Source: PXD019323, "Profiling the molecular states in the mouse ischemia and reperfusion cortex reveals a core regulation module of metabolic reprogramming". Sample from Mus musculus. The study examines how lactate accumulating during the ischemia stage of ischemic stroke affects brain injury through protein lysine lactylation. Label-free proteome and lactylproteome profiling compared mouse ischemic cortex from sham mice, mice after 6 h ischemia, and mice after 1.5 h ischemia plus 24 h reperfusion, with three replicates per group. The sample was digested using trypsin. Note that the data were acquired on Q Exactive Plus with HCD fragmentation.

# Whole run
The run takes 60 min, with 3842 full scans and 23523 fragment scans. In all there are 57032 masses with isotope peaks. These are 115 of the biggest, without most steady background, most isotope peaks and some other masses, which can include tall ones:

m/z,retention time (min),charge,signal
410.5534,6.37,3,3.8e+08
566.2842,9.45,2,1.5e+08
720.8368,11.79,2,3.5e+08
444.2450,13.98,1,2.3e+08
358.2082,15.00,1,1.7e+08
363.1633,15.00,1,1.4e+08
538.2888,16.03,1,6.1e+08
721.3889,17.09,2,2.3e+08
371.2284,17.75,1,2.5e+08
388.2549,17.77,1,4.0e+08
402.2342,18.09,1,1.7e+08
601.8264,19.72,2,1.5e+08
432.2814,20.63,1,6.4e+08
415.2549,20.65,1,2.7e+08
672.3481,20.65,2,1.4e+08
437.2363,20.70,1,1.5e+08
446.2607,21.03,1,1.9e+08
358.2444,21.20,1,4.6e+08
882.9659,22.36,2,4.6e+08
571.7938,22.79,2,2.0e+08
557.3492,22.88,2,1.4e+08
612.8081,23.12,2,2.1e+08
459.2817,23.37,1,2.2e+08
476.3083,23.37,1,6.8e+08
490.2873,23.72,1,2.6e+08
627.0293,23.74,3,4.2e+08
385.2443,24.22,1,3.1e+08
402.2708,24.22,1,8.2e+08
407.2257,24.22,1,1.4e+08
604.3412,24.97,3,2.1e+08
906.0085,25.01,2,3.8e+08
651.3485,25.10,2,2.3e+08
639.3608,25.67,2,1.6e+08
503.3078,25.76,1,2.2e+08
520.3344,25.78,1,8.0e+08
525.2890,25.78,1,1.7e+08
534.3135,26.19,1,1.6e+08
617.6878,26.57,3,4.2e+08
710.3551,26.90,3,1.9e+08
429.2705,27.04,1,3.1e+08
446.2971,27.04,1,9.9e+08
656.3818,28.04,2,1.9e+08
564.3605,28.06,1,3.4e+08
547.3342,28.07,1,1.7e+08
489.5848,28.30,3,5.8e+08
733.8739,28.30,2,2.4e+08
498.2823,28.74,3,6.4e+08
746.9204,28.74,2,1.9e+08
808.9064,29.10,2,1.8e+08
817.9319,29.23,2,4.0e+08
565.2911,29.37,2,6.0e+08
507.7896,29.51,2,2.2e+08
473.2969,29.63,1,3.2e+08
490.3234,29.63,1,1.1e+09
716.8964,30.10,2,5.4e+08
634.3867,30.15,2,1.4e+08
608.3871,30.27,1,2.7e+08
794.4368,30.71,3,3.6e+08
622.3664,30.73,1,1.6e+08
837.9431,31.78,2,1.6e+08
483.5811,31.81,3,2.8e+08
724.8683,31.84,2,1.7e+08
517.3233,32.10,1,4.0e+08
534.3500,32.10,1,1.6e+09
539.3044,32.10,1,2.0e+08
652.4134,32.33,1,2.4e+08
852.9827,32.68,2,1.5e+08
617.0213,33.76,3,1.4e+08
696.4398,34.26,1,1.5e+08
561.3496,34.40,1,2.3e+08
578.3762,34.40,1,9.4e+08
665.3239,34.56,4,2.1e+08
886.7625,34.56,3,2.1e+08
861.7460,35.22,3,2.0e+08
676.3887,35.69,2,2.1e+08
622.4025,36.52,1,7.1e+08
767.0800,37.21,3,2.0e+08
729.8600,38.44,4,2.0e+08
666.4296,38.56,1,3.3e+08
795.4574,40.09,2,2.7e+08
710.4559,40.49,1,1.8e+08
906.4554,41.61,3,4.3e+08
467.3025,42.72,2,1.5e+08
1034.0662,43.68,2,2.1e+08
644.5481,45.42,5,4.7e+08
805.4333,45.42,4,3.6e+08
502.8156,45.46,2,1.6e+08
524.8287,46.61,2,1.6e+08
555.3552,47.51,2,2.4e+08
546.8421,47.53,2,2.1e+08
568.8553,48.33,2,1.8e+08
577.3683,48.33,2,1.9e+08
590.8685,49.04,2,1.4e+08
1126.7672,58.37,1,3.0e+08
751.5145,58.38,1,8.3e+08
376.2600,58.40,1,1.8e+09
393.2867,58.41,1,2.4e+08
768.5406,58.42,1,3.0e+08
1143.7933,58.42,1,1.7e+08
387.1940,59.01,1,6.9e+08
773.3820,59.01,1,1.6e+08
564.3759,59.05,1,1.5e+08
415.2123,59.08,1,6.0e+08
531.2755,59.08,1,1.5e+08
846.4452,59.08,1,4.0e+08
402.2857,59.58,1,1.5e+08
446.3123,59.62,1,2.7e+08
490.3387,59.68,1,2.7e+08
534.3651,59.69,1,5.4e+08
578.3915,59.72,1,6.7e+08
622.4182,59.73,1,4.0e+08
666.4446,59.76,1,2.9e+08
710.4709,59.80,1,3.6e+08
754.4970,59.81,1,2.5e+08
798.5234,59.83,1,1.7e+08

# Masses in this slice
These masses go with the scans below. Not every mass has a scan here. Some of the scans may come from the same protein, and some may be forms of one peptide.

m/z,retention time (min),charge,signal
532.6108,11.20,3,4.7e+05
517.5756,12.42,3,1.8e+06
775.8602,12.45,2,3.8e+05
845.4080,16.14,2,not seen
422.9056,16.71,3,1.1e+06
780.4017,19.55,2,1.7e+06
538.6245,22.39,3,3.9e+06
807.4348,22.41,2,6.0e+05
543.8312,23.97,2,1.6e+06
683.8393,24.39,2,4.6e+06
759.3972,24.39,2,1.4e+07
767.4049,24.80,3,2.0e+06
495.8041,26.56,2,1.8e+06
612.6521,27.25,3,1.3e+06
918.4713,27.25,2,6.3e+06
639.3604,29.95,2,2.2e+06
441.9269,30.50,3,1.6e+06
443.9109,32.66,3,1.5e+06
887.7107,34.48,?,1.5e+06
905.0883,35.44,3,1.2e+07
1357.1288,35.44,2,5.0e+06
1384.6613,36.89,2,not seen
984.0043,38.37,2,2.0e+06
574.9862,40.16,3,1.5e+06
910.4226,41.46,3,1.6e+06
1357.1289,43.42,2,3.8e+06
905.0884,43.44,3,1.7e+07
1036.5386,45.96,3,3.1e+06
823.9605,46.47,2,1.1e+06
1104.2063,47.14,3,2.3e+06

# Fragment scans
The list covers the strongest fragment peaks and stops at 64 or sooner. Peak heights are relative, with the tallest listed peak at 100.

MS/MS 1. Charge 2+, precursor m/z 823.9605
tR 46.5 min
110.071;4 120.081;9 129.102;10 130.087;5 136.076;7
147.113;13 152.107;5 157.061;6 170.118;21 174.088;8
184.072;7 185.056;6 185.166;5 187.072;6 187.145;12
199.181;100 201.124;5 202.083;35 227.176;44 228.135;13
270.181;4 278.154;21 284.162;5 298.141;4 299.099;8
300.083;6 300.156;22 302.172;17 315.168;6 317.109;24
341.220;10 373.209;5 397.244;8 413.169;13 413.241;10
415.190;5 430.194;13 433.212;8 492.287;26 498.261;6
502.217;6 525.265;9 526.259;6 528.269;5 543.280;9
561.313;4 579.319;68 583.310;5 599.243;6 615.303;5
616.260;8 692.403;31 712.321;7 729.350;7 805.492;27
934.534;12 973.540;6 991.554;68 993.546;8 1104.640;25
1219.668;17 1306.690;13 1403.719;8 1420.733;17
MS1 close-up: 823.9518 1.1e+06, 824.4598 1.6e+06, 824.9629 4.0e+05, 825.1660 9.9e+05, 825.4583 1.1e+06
Annotation: y1 +K (147.113), y2 +M (278.154), y3 +K[+86.0368] (492.287), y4 +S (579.319), y5 +I (692.403), y6 +L (805.492), y7 +E (934.534), y8 +G (991.554), y9 +L (1104.640), y10 +D (1219.668), y11 +S (1306.690), y12 +N (1420.733), b2 +LL (227.176), b3 +N (341.220), b5 +SD (543.280), y1-H2O (129.102), y1-NH3 (130.087), y4-H2O (561.313), y8-H2O (973.540), y12-NH3 (1403.719), b5-H2O (525.265), b5-NH3 (526.259), a2 (199.181), int. NS-CO (174.088), int. NS-H2O (184.072), int. GE (187.072), int. IS (201.124), int. NS (202.083), int. LN (228.135), int. SK[+86.0368]-H2O (284.162), int. NSD-H2O (299.099), int. LGE (300.156), int. SK[+86.0368] (302.172), int. LNS (315.168), int. NSD (317.109), int. LGEL (413.241), int. LNSD (430.194), int. SK[+86.0368]M (433.212)
Rank 1: LLNSDLGELISK[+86.0368]MK (fairly confident)
From: Focal adhesion kinase 1 (Ptk2, P34152)

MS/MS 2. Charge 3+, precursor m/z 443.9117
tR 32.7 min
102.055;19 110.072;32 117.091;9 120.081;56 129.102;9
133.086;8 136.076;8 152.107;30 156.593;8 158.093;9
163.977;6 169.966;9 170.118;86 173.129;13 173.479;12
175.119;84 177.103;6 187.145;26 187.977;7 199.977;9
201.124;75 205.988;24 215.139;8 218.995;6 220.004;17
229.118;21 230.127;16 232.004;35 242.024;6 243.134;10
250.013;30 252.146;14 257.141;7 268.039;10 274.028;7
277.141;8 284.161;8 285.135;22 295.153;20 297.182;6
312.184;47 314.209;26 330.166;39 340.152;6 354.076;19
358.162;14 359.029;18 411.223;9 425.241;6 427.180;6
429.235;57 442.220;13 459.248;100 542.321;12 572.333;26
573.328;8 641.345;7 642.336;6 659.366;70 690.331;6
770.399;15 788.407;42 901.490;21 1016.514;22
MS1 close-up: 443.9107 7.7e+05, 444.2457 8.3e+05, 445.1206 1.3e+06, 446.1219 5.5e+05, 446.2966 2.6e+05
Annotation: y1 +R (175.119), y2^2+ +H (156.593), y3 +F (459.248), y3^2+ (230.127), y4 +L (572.333), y5 +S (659.366), y6 +E (788.407), y7 +L (901.490), y8 +D (1016.514), b2 +VK[+86.0368] (314.209), b3 +D (429.235), b4 +L (542.321), y1-NH3 (158.093), y2-NH3 (295.153), y3-NH3 (442.220), y5-NH3 (642.336), y6-H2O (770.399), b2-NH3 (297.182), b3-H2O (411.223), int. SL-CO (173.129), int. SL (201.124), int. LE-CO (215.139), int. DL (229.118), int. LE (243.134), int. FH-CO (257.141), int. FH (285.135), int. K[+86.0368]D (330.166), int. DLE-H2O (340.152), int. DLE (358.162), imm(E) (102.055), imm(H) (110.072), imm(F) (120.081)
Rank 1: VK[+86.0368]DLESLFHR (fairly confident)
From: Lamin-B2 (Lmnb2, P21619)

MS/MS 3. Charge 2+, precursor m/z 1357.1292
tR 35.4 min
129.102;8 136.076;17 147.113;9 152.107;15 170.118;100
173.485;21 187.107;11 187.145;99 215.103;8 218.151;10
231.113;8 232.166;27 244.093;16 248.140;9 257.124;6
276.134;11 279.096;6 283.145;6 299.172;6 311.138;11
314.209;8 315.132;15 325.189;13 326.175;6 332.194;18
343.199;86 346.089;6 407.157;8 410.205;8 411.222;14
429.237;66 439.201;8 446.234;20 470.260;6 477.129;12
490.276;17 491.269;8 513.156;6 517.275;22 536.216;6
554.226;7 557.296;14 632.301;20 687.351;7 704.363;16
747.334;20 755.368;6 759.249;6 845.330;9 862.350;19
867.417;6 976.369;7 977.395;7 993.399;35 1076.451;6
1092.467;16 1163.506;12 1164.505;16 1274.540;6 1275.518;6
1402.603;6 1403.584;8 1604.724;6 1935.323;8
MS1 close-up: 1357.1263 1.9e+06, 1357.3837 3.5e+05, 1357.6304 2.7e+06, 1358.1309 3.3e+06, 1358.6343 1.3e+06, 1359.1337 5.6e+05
Annotation: y1 +K (147.113), y2 +A (218.151), y3 +N (332.194), y4 +N (446.234), y5 +A (517.275), y6 +D (632.301), y7 +D (747.334), y8 +D (862.350), y9 +M (993.399), y10 +V (1092.467), y11 +A (1163.506), b2 +DV (215.103), b3 +K[+86.0368] (429.237), b4 +Q (557.296), b5 +F (704.363), b6 +Y (867.417), y1-H2O (129.102), y8-NH3 (845.330), y9-NH3 (976.369), y12-NH3 (1274.540), y13-NH3 (1402.603), b3-H2O (411.222), a2 (187.107), int. QAV (299.172), int. DQA (315.132), int. DDD (346.089), int. YDQ (407.157), int. QFY (439.201), int. MDDD (477.129), int. QFYD (554.226), imm(Y) (136.076), y11 isotope (1164.505)
Rank 1: DVK[+86.0368]QFYDQALQQAVMDDDANNAK (fairly confident)
From: CD81 antigen (Cd81, P35762)

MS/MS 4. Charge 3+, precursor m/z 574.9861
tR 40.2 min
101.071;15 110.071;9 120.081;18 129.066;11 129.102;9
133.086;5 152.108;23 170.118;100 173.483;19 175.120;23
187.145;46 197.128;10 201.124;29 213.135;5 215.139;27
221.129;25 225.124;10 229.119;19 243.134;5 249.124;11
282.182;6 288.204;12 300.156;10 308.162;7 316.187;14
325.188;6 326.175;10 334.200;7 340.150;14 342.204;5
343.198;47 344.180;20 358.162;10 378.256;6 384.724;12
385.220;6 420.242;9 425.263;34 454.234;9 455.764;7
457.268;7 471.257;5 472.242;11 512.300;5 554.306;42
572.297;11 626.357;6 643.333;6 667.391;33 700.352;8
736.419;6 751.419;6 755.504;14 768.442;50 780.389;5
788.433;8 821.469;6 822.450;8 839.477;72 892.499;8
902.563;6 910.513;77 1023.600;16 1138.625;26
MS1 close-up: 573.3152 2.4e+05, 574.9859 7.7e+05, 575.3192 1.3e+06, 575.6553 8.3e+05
Annotation: y1 +R (175.120), y2 +L (288.204), y3 +H (425.263), y3^2+ (213.135), y4 +E (554.306), y5 +L (667.391), y5^2+ (334.200), y6 +T (768.442), y6^2+ (384.724), y7 +A (839.477), y7^2+ (420.242), y8 +A (910.513), y8^2+ (455.764), y9 +I (1023.600), y9^2+ (512.300), y10 +D (1138.625), y11^2+ +I (626.357), b2 +GA (129.066), b3 +K[+86.0368] (343.198), b4 +E (472.242), b6 +ID (700.352), y6-NH3 (751.419), y7-H2O (821.469), y7-NH3 (822.450), y8-H2O (892.499), b3-H2O (325.188), b3-NH3 (326.175), b4-H2O (454.234), a2 (101.071), int. TL-CO (187.145), int. TL-H2O (197.128), int. ID-CO (201.124), int. TL (215.139), int. EI-H2O (225.124), int. ID (229.119), int. EI (243.134), int. DIA (300.156), int. K[+86.0368]E-CO (316.187), int. EID-H2O (340.150), int. IDI (342.204), int. K[+86.0368]E (344.180), int. EID (358.162), int. K[+86.0368]EI (457.268), int. K[+86.0368]EID (572.297), imm(H) (110.071)
Rank 1: GAK[+86.0368]EIDIAATLEHLR (fairly confident)
From: Receptor-type tyrosine-protein phosphatase N2 (Ptprn2, P80560)

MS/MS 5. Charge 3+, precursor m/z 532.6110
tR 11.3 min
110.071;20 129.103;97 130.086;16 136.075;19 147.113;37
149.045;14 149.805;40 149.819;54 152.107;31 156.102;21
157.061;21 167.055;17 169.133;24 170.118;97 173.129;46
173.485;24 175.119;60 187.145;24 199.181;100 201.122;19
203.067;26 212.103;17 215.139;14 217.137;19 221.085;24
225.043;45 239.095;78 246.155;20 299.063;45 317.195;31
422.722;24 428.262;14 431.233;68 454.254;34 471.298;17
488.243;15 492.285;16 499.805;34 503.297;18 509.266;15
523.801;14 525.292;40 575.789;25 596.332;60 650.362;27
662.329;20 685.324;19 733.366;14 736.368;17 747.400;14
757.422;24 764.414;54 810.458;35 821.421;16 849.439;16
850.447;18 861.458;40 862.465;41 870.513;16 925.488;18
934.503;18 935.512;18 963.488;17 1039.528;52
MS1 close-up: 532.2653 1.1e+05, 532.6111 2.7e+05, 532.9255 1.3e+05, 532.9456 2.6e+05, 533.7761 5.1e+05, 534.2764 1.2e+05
Annotation: y1 +R (175.119), y2 +A (246.155), y3 +A (317.195), y4 +H (454.254), y5 +A (525.292), y6 +A (596.332), y7 +K[+86.0368] (810.458), y8 +D (925.488), y9 +N (1039.528), y12^2+ +SDQ (685.324), y10-NH3^2+ (575.789), y13-NH3^2+ (733.366), a2 (199.181), imm(H) (110.071)
Rank 1: LLSDQNDK[+86.0368]AAHAAR (fairly confident)
From: Lamin-B2 (Lmnb2, P21619)

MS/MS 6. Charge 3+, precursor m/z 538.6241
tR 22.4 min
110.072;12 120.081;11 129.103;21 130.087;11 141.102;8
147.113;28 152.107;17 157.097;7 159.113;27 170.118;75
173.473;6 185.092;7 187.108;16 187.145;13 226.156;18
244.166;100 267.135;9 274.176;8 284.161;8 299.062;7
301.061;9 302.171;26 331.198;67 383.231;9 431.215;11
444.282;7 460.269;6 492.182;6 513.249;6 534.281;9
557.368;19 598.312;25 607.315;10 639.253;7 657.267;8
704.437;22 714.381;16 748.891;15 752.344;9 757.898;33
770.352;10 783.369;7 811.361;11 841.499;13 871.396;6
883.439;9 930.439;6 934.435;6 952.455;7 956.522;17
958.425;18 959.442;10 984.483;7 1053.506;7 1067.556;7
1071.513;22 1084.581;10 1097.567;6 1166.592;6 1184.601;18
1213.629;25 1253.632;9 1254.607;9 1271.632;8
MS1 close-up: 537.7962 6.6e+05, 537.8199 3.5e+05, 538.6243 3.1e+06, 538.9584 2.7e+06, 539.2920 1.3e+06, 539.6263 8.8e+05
Annotation: y1 +K (147.113), y2 +P (244.166), y3 +S (331.198), y4 +I (444.282), y5 +L (557.368), y6 +F (704.437), y7 +H (841.499), y8 +D (956.522), y9 +Q (1084.581), y10 +E (1213.629), y10^2+ (607.315), y11^2+ +K[+86.0368] (714.381), y12^2+ +S (757.898), b2 +VS (187.108), y1-H2O (129.103), y1-NH3 (130.087), y2-H2O (226.156), y3-H2O^2+ (157.097), y9-NH3 (1067.556), y9-NH3^2+ (534.281), y10-H2O^2+ (598.312), y12-H2O^2+ (748.891), b3-H2O (383.231), a2 (159.113), int. SP (185.092), int. SK[+86.0368]-CO (274.176), int. SK[+86.0368]-H2O (284.161), int. SK[+86.0368] (302.171), int. SK[+86.0368]E (431.215), int. DHFL (513.249), imm(H) (110.072), imm(F) (120.081)
Rank 1: VSK[+86.0368]EQDHFLISPK (fairly confident)
From: Beta-adducin (Add2, Q9QYB8)

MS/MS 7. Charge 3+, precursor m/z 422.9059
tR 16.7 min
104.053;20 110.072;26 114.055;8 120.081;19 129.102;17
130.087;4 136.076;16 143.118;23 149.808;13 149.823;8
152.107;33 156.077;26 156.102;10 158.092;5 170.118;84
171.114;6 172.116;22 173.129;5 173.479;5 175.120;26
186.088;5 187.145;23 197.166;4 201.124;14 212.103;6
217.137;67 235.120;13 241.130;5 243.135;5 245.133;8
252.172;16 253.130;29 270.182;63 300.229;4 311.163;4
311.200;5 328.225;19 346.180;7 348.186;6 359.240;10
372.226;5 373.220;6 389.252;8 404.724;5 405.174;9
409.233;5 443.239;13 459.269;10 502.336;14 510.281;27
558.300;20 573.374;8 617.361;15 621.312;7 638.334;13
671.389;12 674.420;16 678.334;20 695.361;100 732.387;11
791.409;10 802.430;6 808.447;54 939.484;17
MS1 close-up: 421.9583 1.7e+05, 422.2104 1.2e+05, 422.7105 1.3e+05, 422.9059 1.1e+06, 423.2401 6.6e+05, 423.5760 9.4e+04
Annotation: y1 +H (156.077), y2 +P (253.130), y3 +R (409.233), y4 +T (510.281), y5 +Q (638.334), y6 +G (695.361), y6^2+ (348.186), y7 +L (808.447), y7^2+ (404.724), y8 +M (939.484), b2 +LK[+86.0368] (328.225), b3 +M (459.269), y2-H2O (235.120), y5-NH3 (621.312), y5-NH3^2+ (311.163), y6-NH3 (678.334), y7-NH3 (791.409), b2-NH3 (311.200), b2-NH3^2+ (156.102), a2 (300.229), int. GQTR (443.239), imm(M) (104.053), imm(H) (110.072)
Rank 1: LK[+86.0368]MLGQTRPH (fairly confident)
From: Focal adhesion kinase 1 (Ptk2, P34152)

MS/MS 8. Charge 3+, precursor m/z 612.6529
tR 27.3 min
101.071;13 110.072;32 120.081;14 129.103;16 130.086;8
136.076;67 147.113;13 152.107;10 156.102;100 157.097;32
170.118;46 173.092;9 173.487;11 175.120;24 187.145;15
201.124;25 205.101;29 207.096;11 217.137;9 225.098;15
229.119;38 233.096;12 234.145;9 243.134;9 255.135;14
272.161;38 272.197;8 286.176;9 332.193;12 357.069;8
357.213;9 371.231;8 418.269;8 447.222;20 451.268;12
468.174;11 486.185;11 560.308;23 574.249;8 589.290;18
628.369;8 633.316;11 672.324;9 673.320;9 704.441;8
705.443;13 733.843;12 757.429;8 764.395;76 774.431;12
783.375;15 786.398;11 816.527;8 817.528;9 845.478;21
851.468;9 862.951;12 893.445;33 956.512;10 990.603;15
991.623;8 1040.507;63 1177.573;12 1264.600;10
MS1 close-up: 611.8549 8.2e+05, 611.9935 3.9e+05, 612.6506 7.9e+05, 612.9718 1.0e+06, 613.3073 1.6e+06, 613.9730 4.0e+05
Annotation: y1 +K (147.113), y3 +NA (332.193), y4 +D (447.222), y5 +L (560.308), y6 +K[+86.0368] (774.431), y7 +A (845.478), b2 +VE (229.119), y1-H2O (129.103), y1-NH3 (130.086), y8-NH3 (956.512), a2 (201.124), imm(Q) (101.071), imm(Y) (136.076)
Rank 1: VELEQTYQAK[+86.0368]LDNAK (fairly confident)
From: Lamin-B2 (Lmnb2, P21619)

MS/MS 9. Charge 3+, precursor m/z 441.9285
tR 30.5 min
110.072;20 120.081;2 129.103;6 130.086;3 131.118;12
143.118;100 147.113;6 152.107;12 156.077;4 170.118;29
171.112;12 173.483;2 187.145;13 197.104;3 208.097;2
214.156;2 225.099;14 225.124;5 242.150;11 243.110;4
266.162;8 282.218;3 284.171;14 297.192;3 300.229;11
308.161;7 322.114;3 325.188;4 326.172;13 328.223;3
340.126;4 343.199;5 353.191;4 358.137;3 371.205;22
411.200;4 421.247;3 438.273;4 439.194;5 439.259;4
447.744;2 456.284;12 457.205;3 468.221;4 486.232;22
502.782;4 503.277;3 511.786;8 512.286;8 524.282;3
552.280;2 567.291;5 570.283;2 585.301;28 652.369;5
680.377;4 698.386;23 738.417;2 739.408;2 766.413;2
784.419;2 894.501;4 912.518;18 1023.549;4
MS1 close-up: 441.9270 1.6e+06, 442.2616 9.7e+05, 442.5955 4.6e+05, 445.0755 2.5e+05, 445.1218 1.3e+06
Annotation: y1 +K (147.113), y2 +H (284.171), y3 +S (371.205), y4 +D (486.232), y5 +V (585.301), y6 +I (698.386), y7 +K[+86.0368] (912.518), b2 +GI (171.112), y1-H2O (129.103), y1-NH3 (130.086), y2-H2O (266.162), y3-H2O (353.191), y4-H2O (468.221), y5-H2O (567.291), y6-H2O (680.377), y7-H2O (894.501), y8-NH3 (1023.549), y8-H2O^2+ (511.786), b9-NH3^2+ (512.286), a2 (143.118), int. SH-CO (197.104), int. IQ-CO (214.156), int. SH (225.099), int. IQ (242.150), int. K[+86.0368]I-CO (300.229), int. DSH-H2O (322.114), int. K[+86.0368]I (328.223), int. DSH (340.126), int. QK[+86.0368] (343.199), int. VDSH (439.194), int. IQK[+86.0368] (456.284), imm(H) (110.072)
Rank 1: GIIQK[+86.0368]IVDSHK (fairly confident)
From: Focal adhesion kinase 1 (Ptk2, P34152)

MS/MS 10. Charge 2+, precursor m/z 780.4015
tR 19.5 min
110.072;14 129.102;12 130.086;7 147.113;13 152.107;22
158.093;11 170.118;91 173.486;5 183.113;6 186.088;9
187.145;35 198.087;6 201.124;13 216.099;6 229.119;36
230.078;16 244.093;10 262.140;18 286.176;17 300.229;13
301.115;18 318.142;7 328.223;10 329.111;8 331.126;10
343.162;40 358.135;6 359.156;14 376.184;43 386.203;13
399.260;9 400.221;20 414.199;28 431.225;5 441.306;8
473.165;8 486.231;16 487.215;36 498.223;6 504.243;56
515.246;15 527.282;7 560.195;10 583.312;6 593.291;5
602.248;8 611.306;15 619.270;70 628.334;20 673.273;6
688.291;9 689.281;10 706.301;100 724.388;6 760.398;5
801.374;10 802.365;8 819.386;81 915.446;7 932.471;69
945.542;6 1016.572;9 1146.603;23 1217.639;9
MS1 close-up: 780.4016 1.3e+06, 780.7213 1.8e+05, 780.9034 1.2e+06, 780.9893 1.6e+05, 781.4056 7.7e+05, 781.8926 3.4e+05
Annotation: y1 +K (147.113), y2 +D (262.140), y3 +N (376.184), y4 +Q (504.243), y5 +D (619.270), y6 +S (706.301), y7 +L (819.386), y8 +L (932.471), y9 +K[+86.0368] (1146.603), y10 +A (1217.639), b2 +LD (229.119), b3 +N (343.162), b4 +A (414.199), b5 +K[+86.0368] (628.334), y1-H2O (129.102), y1-NH3 (130.086), y3-NH3 (359.156), y4-H2O (486.231), y4-NH3 (487.215), y5-NH3 (602.248), y6-H2O (688.291), y6-NH3 (689.281), y7-H2O (801.374), y7-NH3 (802.365), y8-NH3 (915.446), b5-NH3 (611.306), b6-NH3 (724.388), a2 (201.124), a4 (386.203), int. NA-CO (158.093), int. NA (186.088), int. DQ-CO (216.099), int. DN (230.078), int. DQ (244.093), int. AK[+86.0368] (286.176), int. K[+86.0368]L-CO (300.229), int. DNA (301.115), int. K[+86.0368]L (328.223), int. SDQ (331.126), int. DQN (358.135), int. AK[+86.0368]L (399.260), int. NAK[+86.0368] (400.221), int. K[+86.0368]LL (441.306), int. DQND (473.165), int. DNAK[+86.0368] (515.246)
Rank 1: LDNAK[+86.0368]LLSDQNDK (fairly confident)
From: Lamin-B2 (Lmnb2, P21619)

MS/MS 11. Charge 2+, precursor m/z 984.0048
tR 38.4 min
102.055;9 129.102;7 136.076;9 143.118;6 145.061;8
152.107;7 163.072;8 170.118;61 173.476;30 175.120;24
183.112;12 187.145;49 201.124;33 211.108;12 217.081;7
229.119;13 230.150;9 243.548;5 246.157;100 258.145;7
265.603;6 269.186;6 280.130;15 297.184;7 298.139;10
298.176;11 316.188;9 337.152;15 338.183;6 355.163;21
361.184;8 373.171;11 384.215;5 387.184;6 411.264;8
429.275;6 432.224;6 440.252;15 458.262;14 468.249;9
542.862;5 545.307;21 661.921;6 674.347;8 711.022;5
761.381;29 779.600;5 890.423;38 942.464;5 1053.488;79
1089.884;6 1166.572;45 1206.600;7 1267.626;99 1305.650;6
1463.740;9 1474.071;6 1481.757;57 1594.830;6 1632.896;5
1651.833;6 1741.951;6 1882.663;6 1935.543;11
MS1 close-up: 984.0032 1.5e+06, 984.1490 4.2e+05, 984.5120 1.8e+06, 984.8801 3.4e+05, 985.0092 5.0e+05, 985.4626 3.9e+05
Annotation: y1 +R (175.120), y2 +A (246.157), y3 +D (361.184), y4 +A (432.224), y5 +L (545.307), y6 +E (674.347), y7 +S (761.381), y8 +E (890.423), y9 +Y (1053.488), y10 +L (1166.572), y11 +T (1267.626), y12 +K[+86.0368] (1481.757), y13 +I (1594.830), b2 +EV (229.119), b4 +SG (373.171), y12-H2O (1463.740), b2-H2O (211.108), b3-H2O (298.139), b4-H2O (355.163), b5-H2O (468.249), a1 (102.055), a2 (201.124), int. SG (145.061), int. ES (217.081), int. SGI (258.145), int. K[+86.0368]T-H2O (298.176), int. K[+86.0368]T (316.188), int. IK[+86.0368]T-H2O (411.264), int. IK[+86.0368]T (429.275), imm(Y) (136.076)
Rank 1: EVSGIK[+86.0368]TLYESELADAR (fairly confident)
From: Lamin-B2 (Lmnb2, P21619)

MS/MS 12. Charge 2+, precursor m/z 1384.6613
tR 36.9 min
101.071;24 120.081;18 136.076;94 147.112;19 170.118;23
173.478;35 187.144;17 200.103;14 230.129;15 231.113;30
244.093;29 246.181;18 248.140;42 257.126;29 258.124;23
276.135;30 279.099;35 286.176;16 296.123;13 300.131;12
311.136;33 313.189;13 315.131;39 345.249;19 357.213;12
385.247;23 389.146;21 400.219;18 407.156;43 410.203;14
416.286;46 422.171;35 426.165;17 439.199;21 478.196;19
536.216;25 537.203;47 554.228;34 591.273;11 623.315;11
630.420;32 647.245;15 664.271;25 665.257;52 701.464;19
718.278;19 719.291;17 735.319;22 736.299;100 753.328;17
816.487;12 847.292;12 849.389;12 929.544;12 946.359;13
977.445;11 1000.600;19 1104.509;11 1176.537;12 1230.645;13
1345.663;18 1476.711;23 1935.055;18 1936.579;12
Annotation: y1 +K (147.112), y2 +V (246.181), y3 +V (345.249), y4 +A (416.286), y5 +K[+86.0368] (630.420), y6 +A (701.464), y8 +NN (929.544), y11 +DDA (1230.645), y12 +D (1345.663), y13 +M (1476.711), b2 +QF (276.135), b3 +Y (439.199), b4 +D (554.228), b6 +QA (753.328), b2-H2O (258.124), b3-NH3 (422.171), b4-H2O (536.216), b4-NH3 (537.203), b5-H2O (664.271), b5-NH3 (665.257), b6-H2O (735.319), b6-NH3 (736.299), b7-NH3 (849.389), b8-NH3 (977.445), b9-H2O (1104.509), b10-NH3 (1176.537), a1 (101.071), a2 (248.140), int. QA (200.103), int. DQ (244.093), int. QQ (257.126), int. YD (279.099), int. AK[+86.0368] (286.176), int. ANN (300.131), int. QAL (313.189), int. DQA (315.131), int. AK[+86.0368]A (357.213), int. K[+86.0368]AV (385.247), int. NAK[+86.0368] (400.219), int. YDQ (407.156), int. FYD (426.165), int. YDQA (478.196), imm(F) (120.081), imm(Y) (136.076)
Rank 1: QFYDQALQQAVMDDDANNAK[+86.0368]AVVK (fairly confident)
From: CD81 antigen (Cd81, P35762)

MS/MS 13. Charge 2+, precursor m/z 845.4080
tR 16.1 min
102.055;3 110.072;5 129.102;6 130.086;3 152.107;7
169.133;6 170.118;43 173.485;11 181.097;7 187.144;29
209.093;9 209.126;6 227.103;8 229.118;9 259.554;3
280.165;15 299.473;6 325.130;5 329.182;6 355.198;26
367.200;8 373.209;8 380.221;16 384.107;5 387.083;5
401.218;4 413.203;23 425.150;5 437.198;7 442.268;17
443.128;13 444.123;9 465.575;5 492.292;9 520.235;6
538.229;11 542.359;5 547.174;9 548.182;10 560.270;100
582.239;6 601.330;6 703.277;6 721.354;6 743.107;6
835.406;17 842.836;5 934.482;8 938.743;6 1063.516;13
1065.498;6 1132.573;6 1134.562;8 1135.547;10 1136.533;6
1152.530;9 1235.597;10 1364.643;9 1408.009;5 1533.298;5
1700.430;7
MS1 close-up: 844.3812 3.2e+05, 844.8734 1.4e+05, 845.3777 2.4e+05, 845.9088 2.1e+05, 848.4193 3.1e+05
Annotation: y3 +K[+86.0368]MK (492.292), y5 +ND (721.354), y6 +N (835.406), y7 +V (934.482), y8 +E (1063.516), y9 +A (1134.562), y10 +T (1235.597), y11 +E (1364.643), b2 +EP (227.103), y1-H2O (129.102), y1-NH3 (130.086), b2-H2O (209.093), b4-H2O (437.198), b10-H2O (1065.498), a1 (102.055)
Rank 1: EPVETAEVNNDK[+86.0368]MK (fairly confident)
From: Anamorsin (Ciapin1, Q8WTY4)

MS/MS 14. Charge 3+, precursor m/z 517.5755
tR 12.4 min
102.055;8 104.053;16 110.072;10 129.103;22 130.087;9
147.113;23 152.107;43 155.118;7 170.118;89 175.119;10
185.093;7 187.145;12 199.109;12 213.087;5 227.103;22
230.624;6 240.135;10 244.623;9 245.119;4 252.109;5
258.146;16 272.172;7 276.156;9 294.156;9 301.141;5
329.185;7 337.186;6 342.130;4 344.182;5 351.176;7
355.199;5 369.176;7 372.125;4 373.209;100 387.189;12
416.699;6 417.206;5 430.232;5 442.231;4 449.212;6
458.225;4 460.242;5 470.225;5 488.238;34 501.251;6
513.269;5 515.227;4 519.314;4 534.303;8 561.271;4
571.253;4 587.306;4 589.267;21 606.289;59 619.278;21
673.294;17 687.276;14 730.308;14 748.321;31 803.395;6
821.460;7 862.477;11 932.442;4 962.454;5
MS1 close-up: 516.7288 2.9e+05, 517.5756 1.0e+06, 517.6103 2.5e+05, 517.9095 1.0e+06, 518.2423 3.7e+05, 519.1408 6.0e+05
Annotation: y1 +K (147.113), y2 +E (276.156), y3 +P (373.209), y4 +D (488.238), y4^2+ (244.623), y5 +M (619.278), y6 +E (748.321), y7 +K[+86.0368] (962.454), b2 +KE (258.146), b3 +E (387.189), b5 +MA (589.267), b6 +K[+86.0368] (803.395), b7 +E (932.442), y1-H2O (129.103), y1-NH3 (130.087), y3-H2O (355.199), y4-H2O (470.225), y6-H2O (730.308), b2-H2O (240.135), b3-H2O (369.176), b3-H2O^2+ (185.093), b5-H2O (571.253), a5 (561.271), int. PE-CO (199.109), int. DP (213.087), int. PE (227.103), int. DPE (342.130), int. K[+86.0368]E (344.182), imm(E) (102.055), imm(M) (104.053)
Rank 1: KEEMAK[+86.0368]EMDPEK (fairly confident)
From: Auxilin (Dnajc6, Q80TZ3)

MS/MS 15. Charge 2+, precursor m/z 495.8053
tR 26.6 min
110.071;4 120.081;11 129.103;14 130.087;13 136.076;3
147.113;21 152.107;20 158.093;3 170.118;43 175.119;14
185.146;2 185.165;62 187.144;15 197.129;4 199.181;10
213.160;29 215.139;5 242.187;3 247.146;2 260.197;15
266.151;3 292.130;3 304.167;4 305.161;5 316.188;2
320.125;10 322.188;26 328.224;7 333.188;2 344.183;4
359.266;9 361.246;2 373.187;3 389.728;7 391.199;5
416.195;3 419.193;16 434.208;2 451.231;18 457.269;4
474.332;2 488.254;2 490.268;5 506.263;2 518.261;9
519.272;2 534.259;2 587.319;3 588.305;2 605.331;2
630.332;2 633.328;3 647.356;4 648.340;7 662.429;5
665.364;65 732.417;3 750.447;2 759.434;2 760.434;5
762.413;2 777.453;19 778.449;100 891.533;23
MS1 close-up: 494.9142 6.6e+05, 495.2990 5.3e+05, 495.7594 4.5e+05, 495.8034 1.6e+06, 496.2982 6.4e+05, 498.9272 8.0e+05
Annotation: y1 +R (175.119), y2 +F (322.188), y3 +E (451.231), y4 +K[+86.0368] (665.364), y4^2+ (333.188), y5 +I (778.449), y5^2+ (389.728), y6 +L (891.533), b2 +VL (213.160), y1-NH3 (158.093), y2-NH3 (305.161), y3-NH3 (434.208), y4-H2O (647.356), y4-NH3 (648.340), y5-H2O (760.434), a2 (185.165), int. K[+86.0368]E-CO (316.188), int. IK[+86.0368] (328.224), int. K[+86.0368]E (344.183), int. IK[+86.0368]E (457.269), imm(F) (120.081)
Rank 1: VLIK[+86.0368]EFR (fairly confident)
From: Phosphatidylinositol transfer protein beta isoform (Pitpnb, P53811)

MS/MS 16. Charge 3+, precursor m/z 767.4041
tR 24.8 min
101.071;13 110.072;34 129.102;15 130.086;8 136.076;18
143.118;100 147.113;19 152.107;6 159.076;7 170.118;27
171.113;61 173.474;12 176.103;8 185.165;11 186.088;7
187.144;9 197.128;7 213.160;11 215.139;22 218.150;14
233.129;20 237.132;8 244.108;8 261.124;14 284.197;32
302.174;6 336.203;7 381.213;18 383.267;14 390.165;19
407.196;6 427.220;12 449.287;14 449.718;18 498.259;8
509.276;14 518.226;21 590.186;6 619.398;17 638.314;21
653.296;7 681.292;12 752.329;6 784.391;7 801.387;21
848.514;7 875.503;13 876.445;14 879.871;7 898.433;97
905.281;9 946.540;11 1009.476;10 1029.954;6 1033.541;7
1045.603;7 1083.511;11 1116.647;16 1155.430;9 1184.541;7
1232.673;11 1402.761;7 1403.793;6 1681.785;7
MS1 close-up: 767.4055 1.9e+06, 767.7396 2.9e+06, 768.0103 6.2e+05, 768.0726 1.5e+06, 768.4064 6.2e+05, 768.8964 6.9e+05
Annotation: y1 +K (147.113), y2 +A (218.150), y3 +Y (381.213), y4 +Q (509.276), y5 +E (638.314), y6 +Y (801.387), y7 +P (898.433), y7^2+ (449.718), y9 +GQ (1083.511), y10 +T (1184.541), y14 (1681.785), b2 +AV (171.113), b3 +L (284.197), b4 +V (383.267), b6 +VH (619.398), b9 +PDK[+86.0368] (1045.603), b10 +A (1116.647), b13 +TGQ (1402.761), y1-H2O (129.102), y1-NH3 (130.086), y8-NH3 (1009.476), a2 (143.118), int. TG (159.076), int. VL-CO (185.165), int. GQ (186.088), int. VL (213.160), int. PY-CO (233.129), int. PY (261.124), int. VVH (336.203), int. PYE (390.165), int. PDK[+86.0368] (427.220), int. LVVH (449.287), int. PDK[+86.0368]A (498.259), int. QPYE (518.226), int. PYEQY (681.292), int. PYEQYA (752.329), imm(Q) (101.071), imm(H) (110.072), imm(Y) (136.076)
Rank 1: AVLVVHPDK[+86.0368]ATGQPYEQYAK (fairly confident)
From: Auxilin (Dnajc6, Q80TZ3) (or a close relative)

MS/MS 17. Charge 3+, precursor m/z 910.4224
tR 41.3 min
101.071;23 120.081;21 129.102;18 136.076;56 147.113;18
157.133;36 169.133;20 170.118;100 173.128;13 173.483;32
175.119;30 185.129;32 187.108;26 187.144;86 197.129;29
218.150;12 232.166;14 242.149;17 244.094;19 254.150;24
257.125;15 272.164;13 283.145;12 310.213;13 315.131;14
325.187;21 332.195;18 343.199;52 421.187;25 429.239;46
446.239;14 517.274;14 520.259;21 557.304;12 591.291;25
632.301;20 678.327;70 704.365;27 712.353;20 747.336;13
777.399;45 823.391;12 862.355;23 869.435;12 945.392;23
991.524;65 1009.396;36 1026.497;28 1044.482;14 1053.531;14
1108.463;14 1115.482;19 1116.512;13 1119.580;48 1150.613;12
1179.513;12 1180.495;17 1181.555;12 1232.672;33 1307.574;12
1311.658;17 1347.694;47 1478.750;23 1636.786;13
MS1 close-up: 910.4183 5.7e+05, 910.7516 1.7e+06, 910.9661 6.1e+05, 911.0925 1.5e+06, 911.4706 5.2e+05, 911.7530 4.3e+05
Relative to scan 3, the neutral mass is about 16.00 Da heavier. Recurring here: that scan's y1, y2, y3, y4, y5, y6, y7 and y8. Moved by the same mass: scan 3's y9 to 1009.396, y10 to 1108.463, y11 to 1179.513.
Annotation: y1 +K (147.113), y2 +A (218.150), y3 +N (332.195), y4 +N (446.239), y5 +A (517.274), y6 +D (632.301), y7 +D (747.336), y8 +D (862.355), y9 +M[+15.9949] (1009.396), y10 +V (1108.463), y11 +A (1179.513), y12 +Q (1307.574), b3 +DVK[+86.0368] (429.239), b4 +Q (557.304), b5 +F (704.365), b9 (1181.555), b9^2+ (591.291), y1-H2O (129.102), y9-CH4SO (945.392), a2 (187.108), int. DQA (315.131), imm(Q) (101.071), imm(F) (120.081), imm(Y) (136.076)
Rank 1: DVK[+86.0368]QFYDQALQQAVM[+15.9949]DDDANNAK (fairly confident)
From: CD81 antigen (Cd81, P35762)

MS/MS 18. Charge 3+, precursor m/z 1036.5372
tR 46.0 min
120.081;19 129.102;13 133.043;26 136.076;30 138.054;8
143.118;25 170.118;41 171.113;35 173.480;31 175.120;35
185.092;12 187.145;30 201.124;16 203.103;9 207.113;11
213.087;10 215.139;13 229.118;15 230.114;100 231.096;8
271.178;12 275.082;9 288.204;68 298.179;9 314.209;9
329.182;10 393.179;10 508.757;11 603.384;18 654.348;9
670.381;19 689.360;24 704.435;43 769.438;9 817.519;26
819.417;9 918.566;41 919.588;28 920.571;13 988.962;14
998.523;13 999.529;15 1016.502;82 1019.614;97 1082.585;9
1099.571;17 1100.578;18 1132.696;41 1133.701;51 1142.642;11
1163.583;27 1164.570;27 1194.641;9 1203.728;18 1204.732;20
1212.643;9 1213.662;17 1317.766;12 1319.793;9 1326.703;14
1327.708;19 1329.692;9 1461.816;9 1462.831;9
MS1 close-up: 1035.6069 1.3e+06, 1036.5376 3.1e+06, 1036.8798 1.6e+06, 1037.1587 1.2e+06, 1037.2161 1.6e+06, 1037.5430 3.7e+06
Annotation: y1 +R (175.120), y2 +L (288.204), y5 +TTI (603.384), y6 +T (704.435), y7 +L (817.519), y8 +T (918.566), y9 +T (1019.614), y10 +L (1132.696), y11 +A (1203.728), y12 +N (1317.766), y14 +GS (1461.816), b2 +AV (171.113), b8 (998.523), b9 +T (1099.571), b10 +L (1212.643), b11 +N (1326.703), y2-NH3 (271.178), b10-H2O (1194.641), a2 (143.118), int. TLN (329.182), imm(F) (120.081), imm(C(cam)) (133.043), b8 isotope (999.529), b9 isotope (1100.578), y10 isotope (1133.701), y11 isotope (1204.732), b11 isotope (1327.708), y14 isotope (1462.831)
Rank 1: AVVK[+86.0368]TFHETLNC[+57.0215]C[+57.0215]GSNALTTLTTTILR (fairly confident)
From: CD81 antigen (Cd81, P35762)

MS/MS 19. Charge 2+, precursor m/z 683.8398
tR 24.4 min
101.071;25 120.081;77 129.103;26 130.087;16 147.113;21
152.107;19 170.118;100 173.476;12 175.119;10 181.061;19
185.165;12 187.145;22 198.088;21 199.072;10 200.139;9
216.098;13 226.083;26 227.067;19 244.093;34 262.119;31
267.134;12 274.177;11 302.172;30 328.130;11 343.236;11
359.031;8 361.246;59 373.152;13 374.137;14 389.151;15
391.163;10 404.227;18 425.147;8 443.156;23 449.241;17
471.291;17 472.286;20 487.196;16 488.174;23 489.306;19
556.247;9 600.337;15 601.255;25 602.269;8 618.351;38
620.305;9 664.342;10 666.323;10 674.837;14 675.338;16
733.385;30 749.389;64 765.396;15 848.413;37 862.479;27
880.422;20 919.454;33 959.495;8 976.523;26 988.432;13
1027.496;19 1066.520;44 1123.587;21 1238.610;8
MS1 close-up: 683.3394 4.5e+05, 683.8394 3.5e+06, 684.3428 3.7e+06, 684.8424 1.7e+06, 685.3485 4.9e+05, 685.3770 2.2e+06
Annotation: y1 +K (147.113), y2 +K[+86.0368] (361.246), y3 +Q (489.306), y4 +E (618.351), y5 +M (749.389), y6 +L (862.479), y7 +N (976.523), y8 +F (1123.587), y9 +D (1238.610), b2 +QD (244.093), b3 +F (391.163), y1-H2O (129.103), y1-NH3 (130.087), y2-H2O (343.236), y3-H2O (471.291), y4-H2O (600.337), y7-NH3 (959.495), b2-H2O (226.083), b2-NH3 (227.067), b3-H2O (373.152), b3-NH3 (374.137), b4-H2O (487.196), b4-NH3 (488.174), b9-NH3^2+ (602.269), a1 (101.071), a2 (216.098), prec-H2O^2+ (674.837), int. FN (262.119), int. MEQ (389.151), imm(F) (120.081), prec-H2O^2+ isotope (675.338)
Rank 1: QDFNLMEQK[+86.0368]K (fairly confident)
From: Beta-adducin (Add2, Q9QYB8)

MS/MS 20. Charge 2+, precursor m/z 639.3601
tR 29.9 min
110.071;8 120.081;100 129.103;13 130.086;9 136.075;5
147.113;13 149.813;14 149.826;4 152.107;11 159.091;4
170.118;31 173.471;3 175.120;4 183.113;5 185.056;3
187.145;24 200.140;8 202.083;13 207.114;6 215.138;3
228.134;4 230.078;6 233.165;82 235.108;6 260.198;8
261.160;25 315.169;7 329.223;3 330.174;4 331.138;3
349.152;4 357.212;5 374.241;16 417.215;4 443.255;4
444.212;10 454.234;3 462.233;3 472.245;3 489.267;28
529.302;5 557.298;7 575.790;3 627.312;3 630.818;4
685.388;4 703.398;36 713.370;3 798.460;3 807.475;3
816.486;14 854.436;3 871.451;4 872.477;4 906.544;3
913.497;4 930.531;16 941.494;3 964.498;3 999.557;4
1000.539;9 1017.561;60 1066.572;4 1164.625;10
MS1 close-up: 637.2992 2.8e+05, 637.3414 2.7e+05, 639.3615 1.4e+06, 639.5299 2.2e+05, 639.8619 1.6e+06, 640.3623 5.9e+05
Annotation: y1 +K (147.113), y2 +L (260.198), y3 +N (374.241), y4 +D (489.267), y5 +K[+86.0368] (703.398), y6 +L (816.486), y7 +N (930.531), y8 +S (1017.561), y9 +F (1164.625), b2 +LF (261.160), b4 +SN (462.233), y1-H2O (129.103), y1-NH3 (130.086), y3-NH3 (357.212), y4-NH3 (472.245), y5-H2O (685.388), y7-NH3 (913.497), y8-H2O (999.557), y8-NH3 (1000.539), a2 (233.165), int. NL-CO (200.140), int. SN (202.083), int. FS-CO (207.114), int. NL (228.134), int. DN (230.078), int. FS (235.108), int. SNL (315.169), int. FSN-H2O (331.138), int. FSN (349.152), int. K[+86.0368]DN (444.212), int. SNLK[+86.0368] (529.302), imm(F) (120.081)
Rank 1: LFSNLK[+86.0368]DNLK (fairly confident)
From: Auxilin (Dnajc6, Q80TZ3)

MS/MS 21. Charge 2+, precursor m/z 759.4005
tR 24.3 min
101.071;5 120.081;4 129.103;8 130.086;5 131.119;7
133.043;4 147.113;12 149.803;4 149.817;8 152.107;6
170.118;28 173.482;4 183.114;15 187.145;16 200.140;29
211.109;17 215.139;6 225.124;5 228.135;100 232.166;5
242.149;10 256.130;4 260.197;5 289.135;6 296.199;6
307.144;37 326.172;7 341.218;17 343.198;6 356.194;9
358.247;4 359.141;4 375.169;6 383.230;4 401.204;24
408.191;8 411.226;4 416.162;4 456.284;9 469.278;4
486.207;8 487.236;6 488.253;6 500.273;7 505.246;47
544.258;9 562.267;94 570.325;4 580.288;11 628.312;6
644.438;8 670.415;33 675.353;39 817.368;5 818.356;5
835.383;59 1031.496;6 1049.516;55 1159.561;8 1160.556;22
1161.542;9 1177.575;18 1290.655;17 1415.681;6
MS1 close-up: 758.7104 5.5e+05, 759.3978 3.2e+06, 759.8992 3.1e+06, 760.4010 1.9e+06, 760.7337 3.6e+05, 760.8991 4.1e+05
Annotation: y1 +K (147.113), y2 +C[+57.0215] (307.144), y3 +T (408.191), y4 +P (505.246), y5 +G (562.267), y6 +L (675.353), y7 +C[+57.0215] (835.383), y8 +K[+86.0368] (1049.516), y9 +Q (1177.575), y10 +L (1290.655), b2 +IN (228.135), b3 +L (341.218), b4 +Q (469.278), y1-H2O (129.103), y1-NH3 (130.086), y2-H2O (289.135), y4-H2O (487.236), y5-H2O (544.258), y7-H2O (817.368), y7-NH3 (818.356), y8-H2O (1031.496), y9-H2O (1159.561), y9-NH3 (1160.556), y9-H2O^2+ (580.288), b2-NH3 (211.109), a2 (200.140), int. LQ (242.149), int. GPT (256.130), int. QK[+86.0368] (343.198), int. NLQ (356.194), int. PTC[+57.0215] (359.141), int. K[+86.0368]C[+57.0215] (375.169), int. GPTC[+57.0215] (416.162), int. LQK[+86.0368] (456.284), int. K[+86.0368]C[+57.0215]L (488.253), int. NLQK[+86.0368] (570.325), imm(Q) (101.071), imm(C(cam)) (133.043)
Rank 1: INLQK[+86.0368]C[+57.0215]LGPTC[+57.0215]K (fairly confident)
From: Beta-adducin (Add2, Q9QYB8)

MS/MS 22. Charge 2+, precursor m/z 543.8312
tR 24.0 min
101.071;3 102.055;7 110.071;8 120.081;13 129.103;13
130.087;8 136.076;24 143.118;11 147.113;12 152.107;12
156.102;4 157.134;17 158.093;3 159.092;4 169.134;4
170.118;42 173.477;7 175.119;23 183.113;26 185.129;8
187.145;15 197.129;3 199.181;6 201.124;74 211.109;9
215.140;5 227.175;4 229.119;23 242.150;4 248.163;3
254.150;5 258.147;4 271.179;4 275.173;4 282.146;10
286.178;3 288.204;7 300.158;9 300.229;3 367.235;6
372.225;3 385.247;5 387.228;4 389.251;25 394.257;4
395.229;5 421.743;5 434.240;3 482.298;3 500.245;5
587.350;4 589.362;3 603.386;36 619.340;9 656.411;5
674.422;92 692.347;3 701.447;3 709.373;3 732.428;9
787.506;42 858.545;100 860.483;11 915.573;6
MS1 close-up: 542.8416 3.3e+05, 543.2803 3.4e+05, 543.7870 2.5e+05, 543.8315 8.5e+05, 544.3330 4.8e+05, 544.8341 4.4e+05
Annotation: y1 +R (175.119), y2 +L (288.204), y3 +T (389.251), y4 +K[+86.0368] (603.386), y5 +A (674.422), y6 +L (787.506), y6^2+ (394.257), y7 +A (858.545), b2 +EV (229.119), b3 +A (300.158), y1-NH3 (158.093), y2-NH3 (271.179), y3-NH3 (372.225), y5-H2O (656.411), y6-H2O^2+ (385.247), b2-H2O (211.109), b3-H2O (282.146), b4-H2O (395.229), a1 (102.055), a2 (201.124), int. AL-CO (157.134), int. AL (185.129), int. TL-CO (187.145), int. TL-H2O (197.129), int. TL (215.140), int. AK[+86.0368] (286.178), int. AK[+86.0368]T (387.228)
Rank 1: EVALAK[+86.0368]TLR (fairly confident)
From: Receptor-type tyrosine-protein phosphatase N2 (Ptprn2, P80560)

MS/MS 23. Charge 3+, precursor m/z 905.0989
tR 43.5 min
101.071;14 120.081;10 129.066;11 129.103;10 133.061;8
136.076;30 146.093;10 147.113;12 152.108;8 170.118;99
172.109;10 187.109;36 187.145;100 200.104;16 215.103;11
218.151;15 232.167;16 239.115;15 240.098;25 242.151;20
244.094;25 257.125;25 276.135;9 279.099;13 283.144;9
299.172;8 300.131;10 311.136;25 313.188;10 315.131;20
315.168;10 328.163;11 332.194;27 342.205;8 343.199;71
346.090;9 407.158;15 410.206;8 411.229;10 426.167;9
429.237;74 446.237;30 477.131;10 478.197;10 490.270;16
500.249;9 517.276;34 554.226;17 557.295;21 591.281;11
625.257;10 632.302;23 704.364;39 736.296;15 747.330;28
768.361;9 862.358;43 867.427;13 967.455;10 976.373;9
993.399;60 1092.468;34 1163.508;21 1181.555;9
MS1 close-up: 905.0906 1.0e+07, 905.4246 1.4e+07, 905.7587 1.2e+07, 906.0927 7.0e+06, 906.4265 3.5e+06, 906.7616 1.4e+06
The same neutral mass as scan 3, in a different charge state, but 8 min later. Recurring here: that scan's y4, y5, y6, y7, y8, y9, y10 and y11.
Annotation: y1 +K (147.113), y2 +A (218.151), y3 +N (332.194), y4 +N (446.237), y5 +A (517.276), y6 +D (632.302), y7 +D (747.330), y8 +D (862.358), y9 +M (993.399), y10 +V (1092.468), y11 +A (1163.508), b2 +DV (215.103), b3 +K[+86.0368] (429.237), b4 +Q (557.295), b5 +F (704.364), b6 +Y (867.427), b9 +DQA (1181.555), b9^2+ (591.281), y1-H2O (129.103), y3-NH3 (315.168), y5-NH3 (500.249), y9-NH3 (976.373), b3-H2O (411.229), a2 (187.109), int. QA-CO (172.109), int. QA (200.104), int. LQ (242.151), int. DQ (244.094), int. QQ (257.125), int. QF (276.135), int. YD (279.099), int. QAV (299.172), int. ANN (300.131), int. QAL (313.188), int. DQA (315.131), int. QQA (328.163), int. K[+86.0368]Q (343.199), int. DDD (346.090), int. YDQ (407.158), int. FYD (426.167), int. MDDD (477.131), int. YDQA (478.197), int. K[+86.0368]QF (490.270), int. QFYD (554.226), imm(Q) (101.071), imm(F) (120.081), imm(Y) (136.076)
Rank 1: DVK[+86.0368]QFYDQALQQAVMDDDANNAK (fairly confident)
From: CD81 antigen (Cd81, P35762)

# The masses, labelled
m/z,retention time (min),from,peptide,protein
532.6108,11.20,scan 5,LLSDQNDK[+86.0368]AAHAAR,Lmnb2
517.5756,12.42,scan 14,KEEMAK[+86.0368]EMDPEK,Dnajc6
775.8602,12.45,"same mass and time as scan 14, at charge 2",KEEMAK[+86.0368]EMDPEK,Dnajc6
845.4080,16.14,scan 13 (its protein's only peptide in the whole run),EPVETAEVNNDK[+86.0368]MK,Ciapin1 (rests on one peptide)
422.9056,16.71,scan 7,LK[+86.0368]MLGQTRPH,Ptk2
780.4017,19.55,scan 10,LDNAK[+86.0368]LLSDQNDK,Lmnb2
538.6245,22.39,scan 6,VSK[+86.0368]EQDHFLISPK,Add2
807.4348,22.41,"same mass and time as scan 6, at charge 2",VSK[+86.0368]EQDHFLISPK,Add2
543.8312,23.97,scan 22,EVALAK[+86.0368]TLR,Ptprn2
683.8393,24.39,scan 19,QDFNLMEQK[+86.0368]K,Add2
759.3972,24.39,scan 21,INLQK[+86.0368]C[+57.0215]LGPTC[+57.0215]K,Add2
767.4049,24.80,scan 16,AVLVVHPDK[+86.0368]ATGQPYEQYAK,Dnajc6 (or a close relative)
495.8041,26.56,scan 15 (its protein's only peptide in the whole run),VLIK[+86.0368]EFR,Pitpnb (rests on one peptide)
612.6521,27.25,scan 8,VELEQTYQAK[+86.0368]LDNAK,Lmnb2
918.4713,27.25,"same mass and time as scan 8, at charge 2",VELEQTYQAK[+86.0368]LDNAK,Lmnb2
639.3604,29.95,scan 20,LFSNLK[+86.0368]DNLK,Dnajc6
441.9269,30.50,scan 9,GIIQK[+86.0368]IVDSHK,Ptk2
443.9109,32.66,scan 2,VK[+86.0368]DLESLFHR,Lmnb2
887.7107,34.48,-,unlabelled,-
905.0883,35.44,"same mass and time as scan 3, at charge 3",DVK[+86.0368]QFYDQALQQAVMDDDANNAK,Cd81
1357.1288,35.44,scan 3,DVK[+86.0368]QFYDQALQQAVMDDDANNAK,Cd81
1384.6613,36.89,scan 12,QFYDQALQQAVMDDDANNAK[+86.0368]AVVK,Cd81
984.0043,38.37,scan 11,EVSGIK[+86.0368]TLYESELADAR,Lmnb2
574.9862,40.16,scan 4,GAK[+86.0368]EIDIAATLEHLR,Ptprn2
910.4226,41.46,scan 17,DVK[+86.0368]QFYDQALQQAVM[+15.9949]DDDANNAK,Cd81
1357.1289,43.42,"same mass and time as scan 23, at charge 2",DVK[+86.0368]QFYDQALQQAVMDDDANNAK,Cd81
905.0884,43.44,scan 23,DVK[+86.0368]QFYDQALQQAVMDDDANNAK,Cd81
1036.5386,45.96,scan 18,AVVK[+86.0368]TFHETLNC[+57.0215]C[+57.0215]GSNALTTLTTTILR,Cd81
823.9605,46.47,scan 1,LLNSDLGELISK[+86.0368]MK,Ptk2
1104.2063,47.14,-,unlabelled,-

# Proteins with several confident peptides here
- Scans 1, 7 and 9: 3 peptides of Focal adhesion kinase 1 (Ptk2, P34152). These scans cover residues 66-76, 989-1002 and 1043-1052 of its 1052 residues.
- Scans 2, 5, 8, 10 and 11: 5 peptides of Lamin-B2 (Lmnb2, P21619). These scans cover residues 66-82, 127-136 and 254-282 of its 596 residues.
- Scans 3, 12, 17, 18 and 23: 3 peptides of CD81 antigen (Cd81, P35762). These scans cover residues 122-171 of its 236 residues.
- Scans 4 and 22: 2 peptides of Receptor-type tyrosine-protein phosphatase N2 (Ptprn2, P80560). These scans cover residues 143-151 and 954-968 of its 1001 residues.
- Scans 6, 19 and 21: 3 peptides of Beta-adducin (Add2, Q9QYB8). These scans cover residues 43-52, 161-173 and 272-283 of its 725 residues.
- Scans 14, 16 and 20: 3 peptides of Auxilin (Dnajc6, Q80TZ3). These scans cover residues 58-67, 833-844 and 897-916 of its 938 residues. 1 of the peptides could also come from a close relative.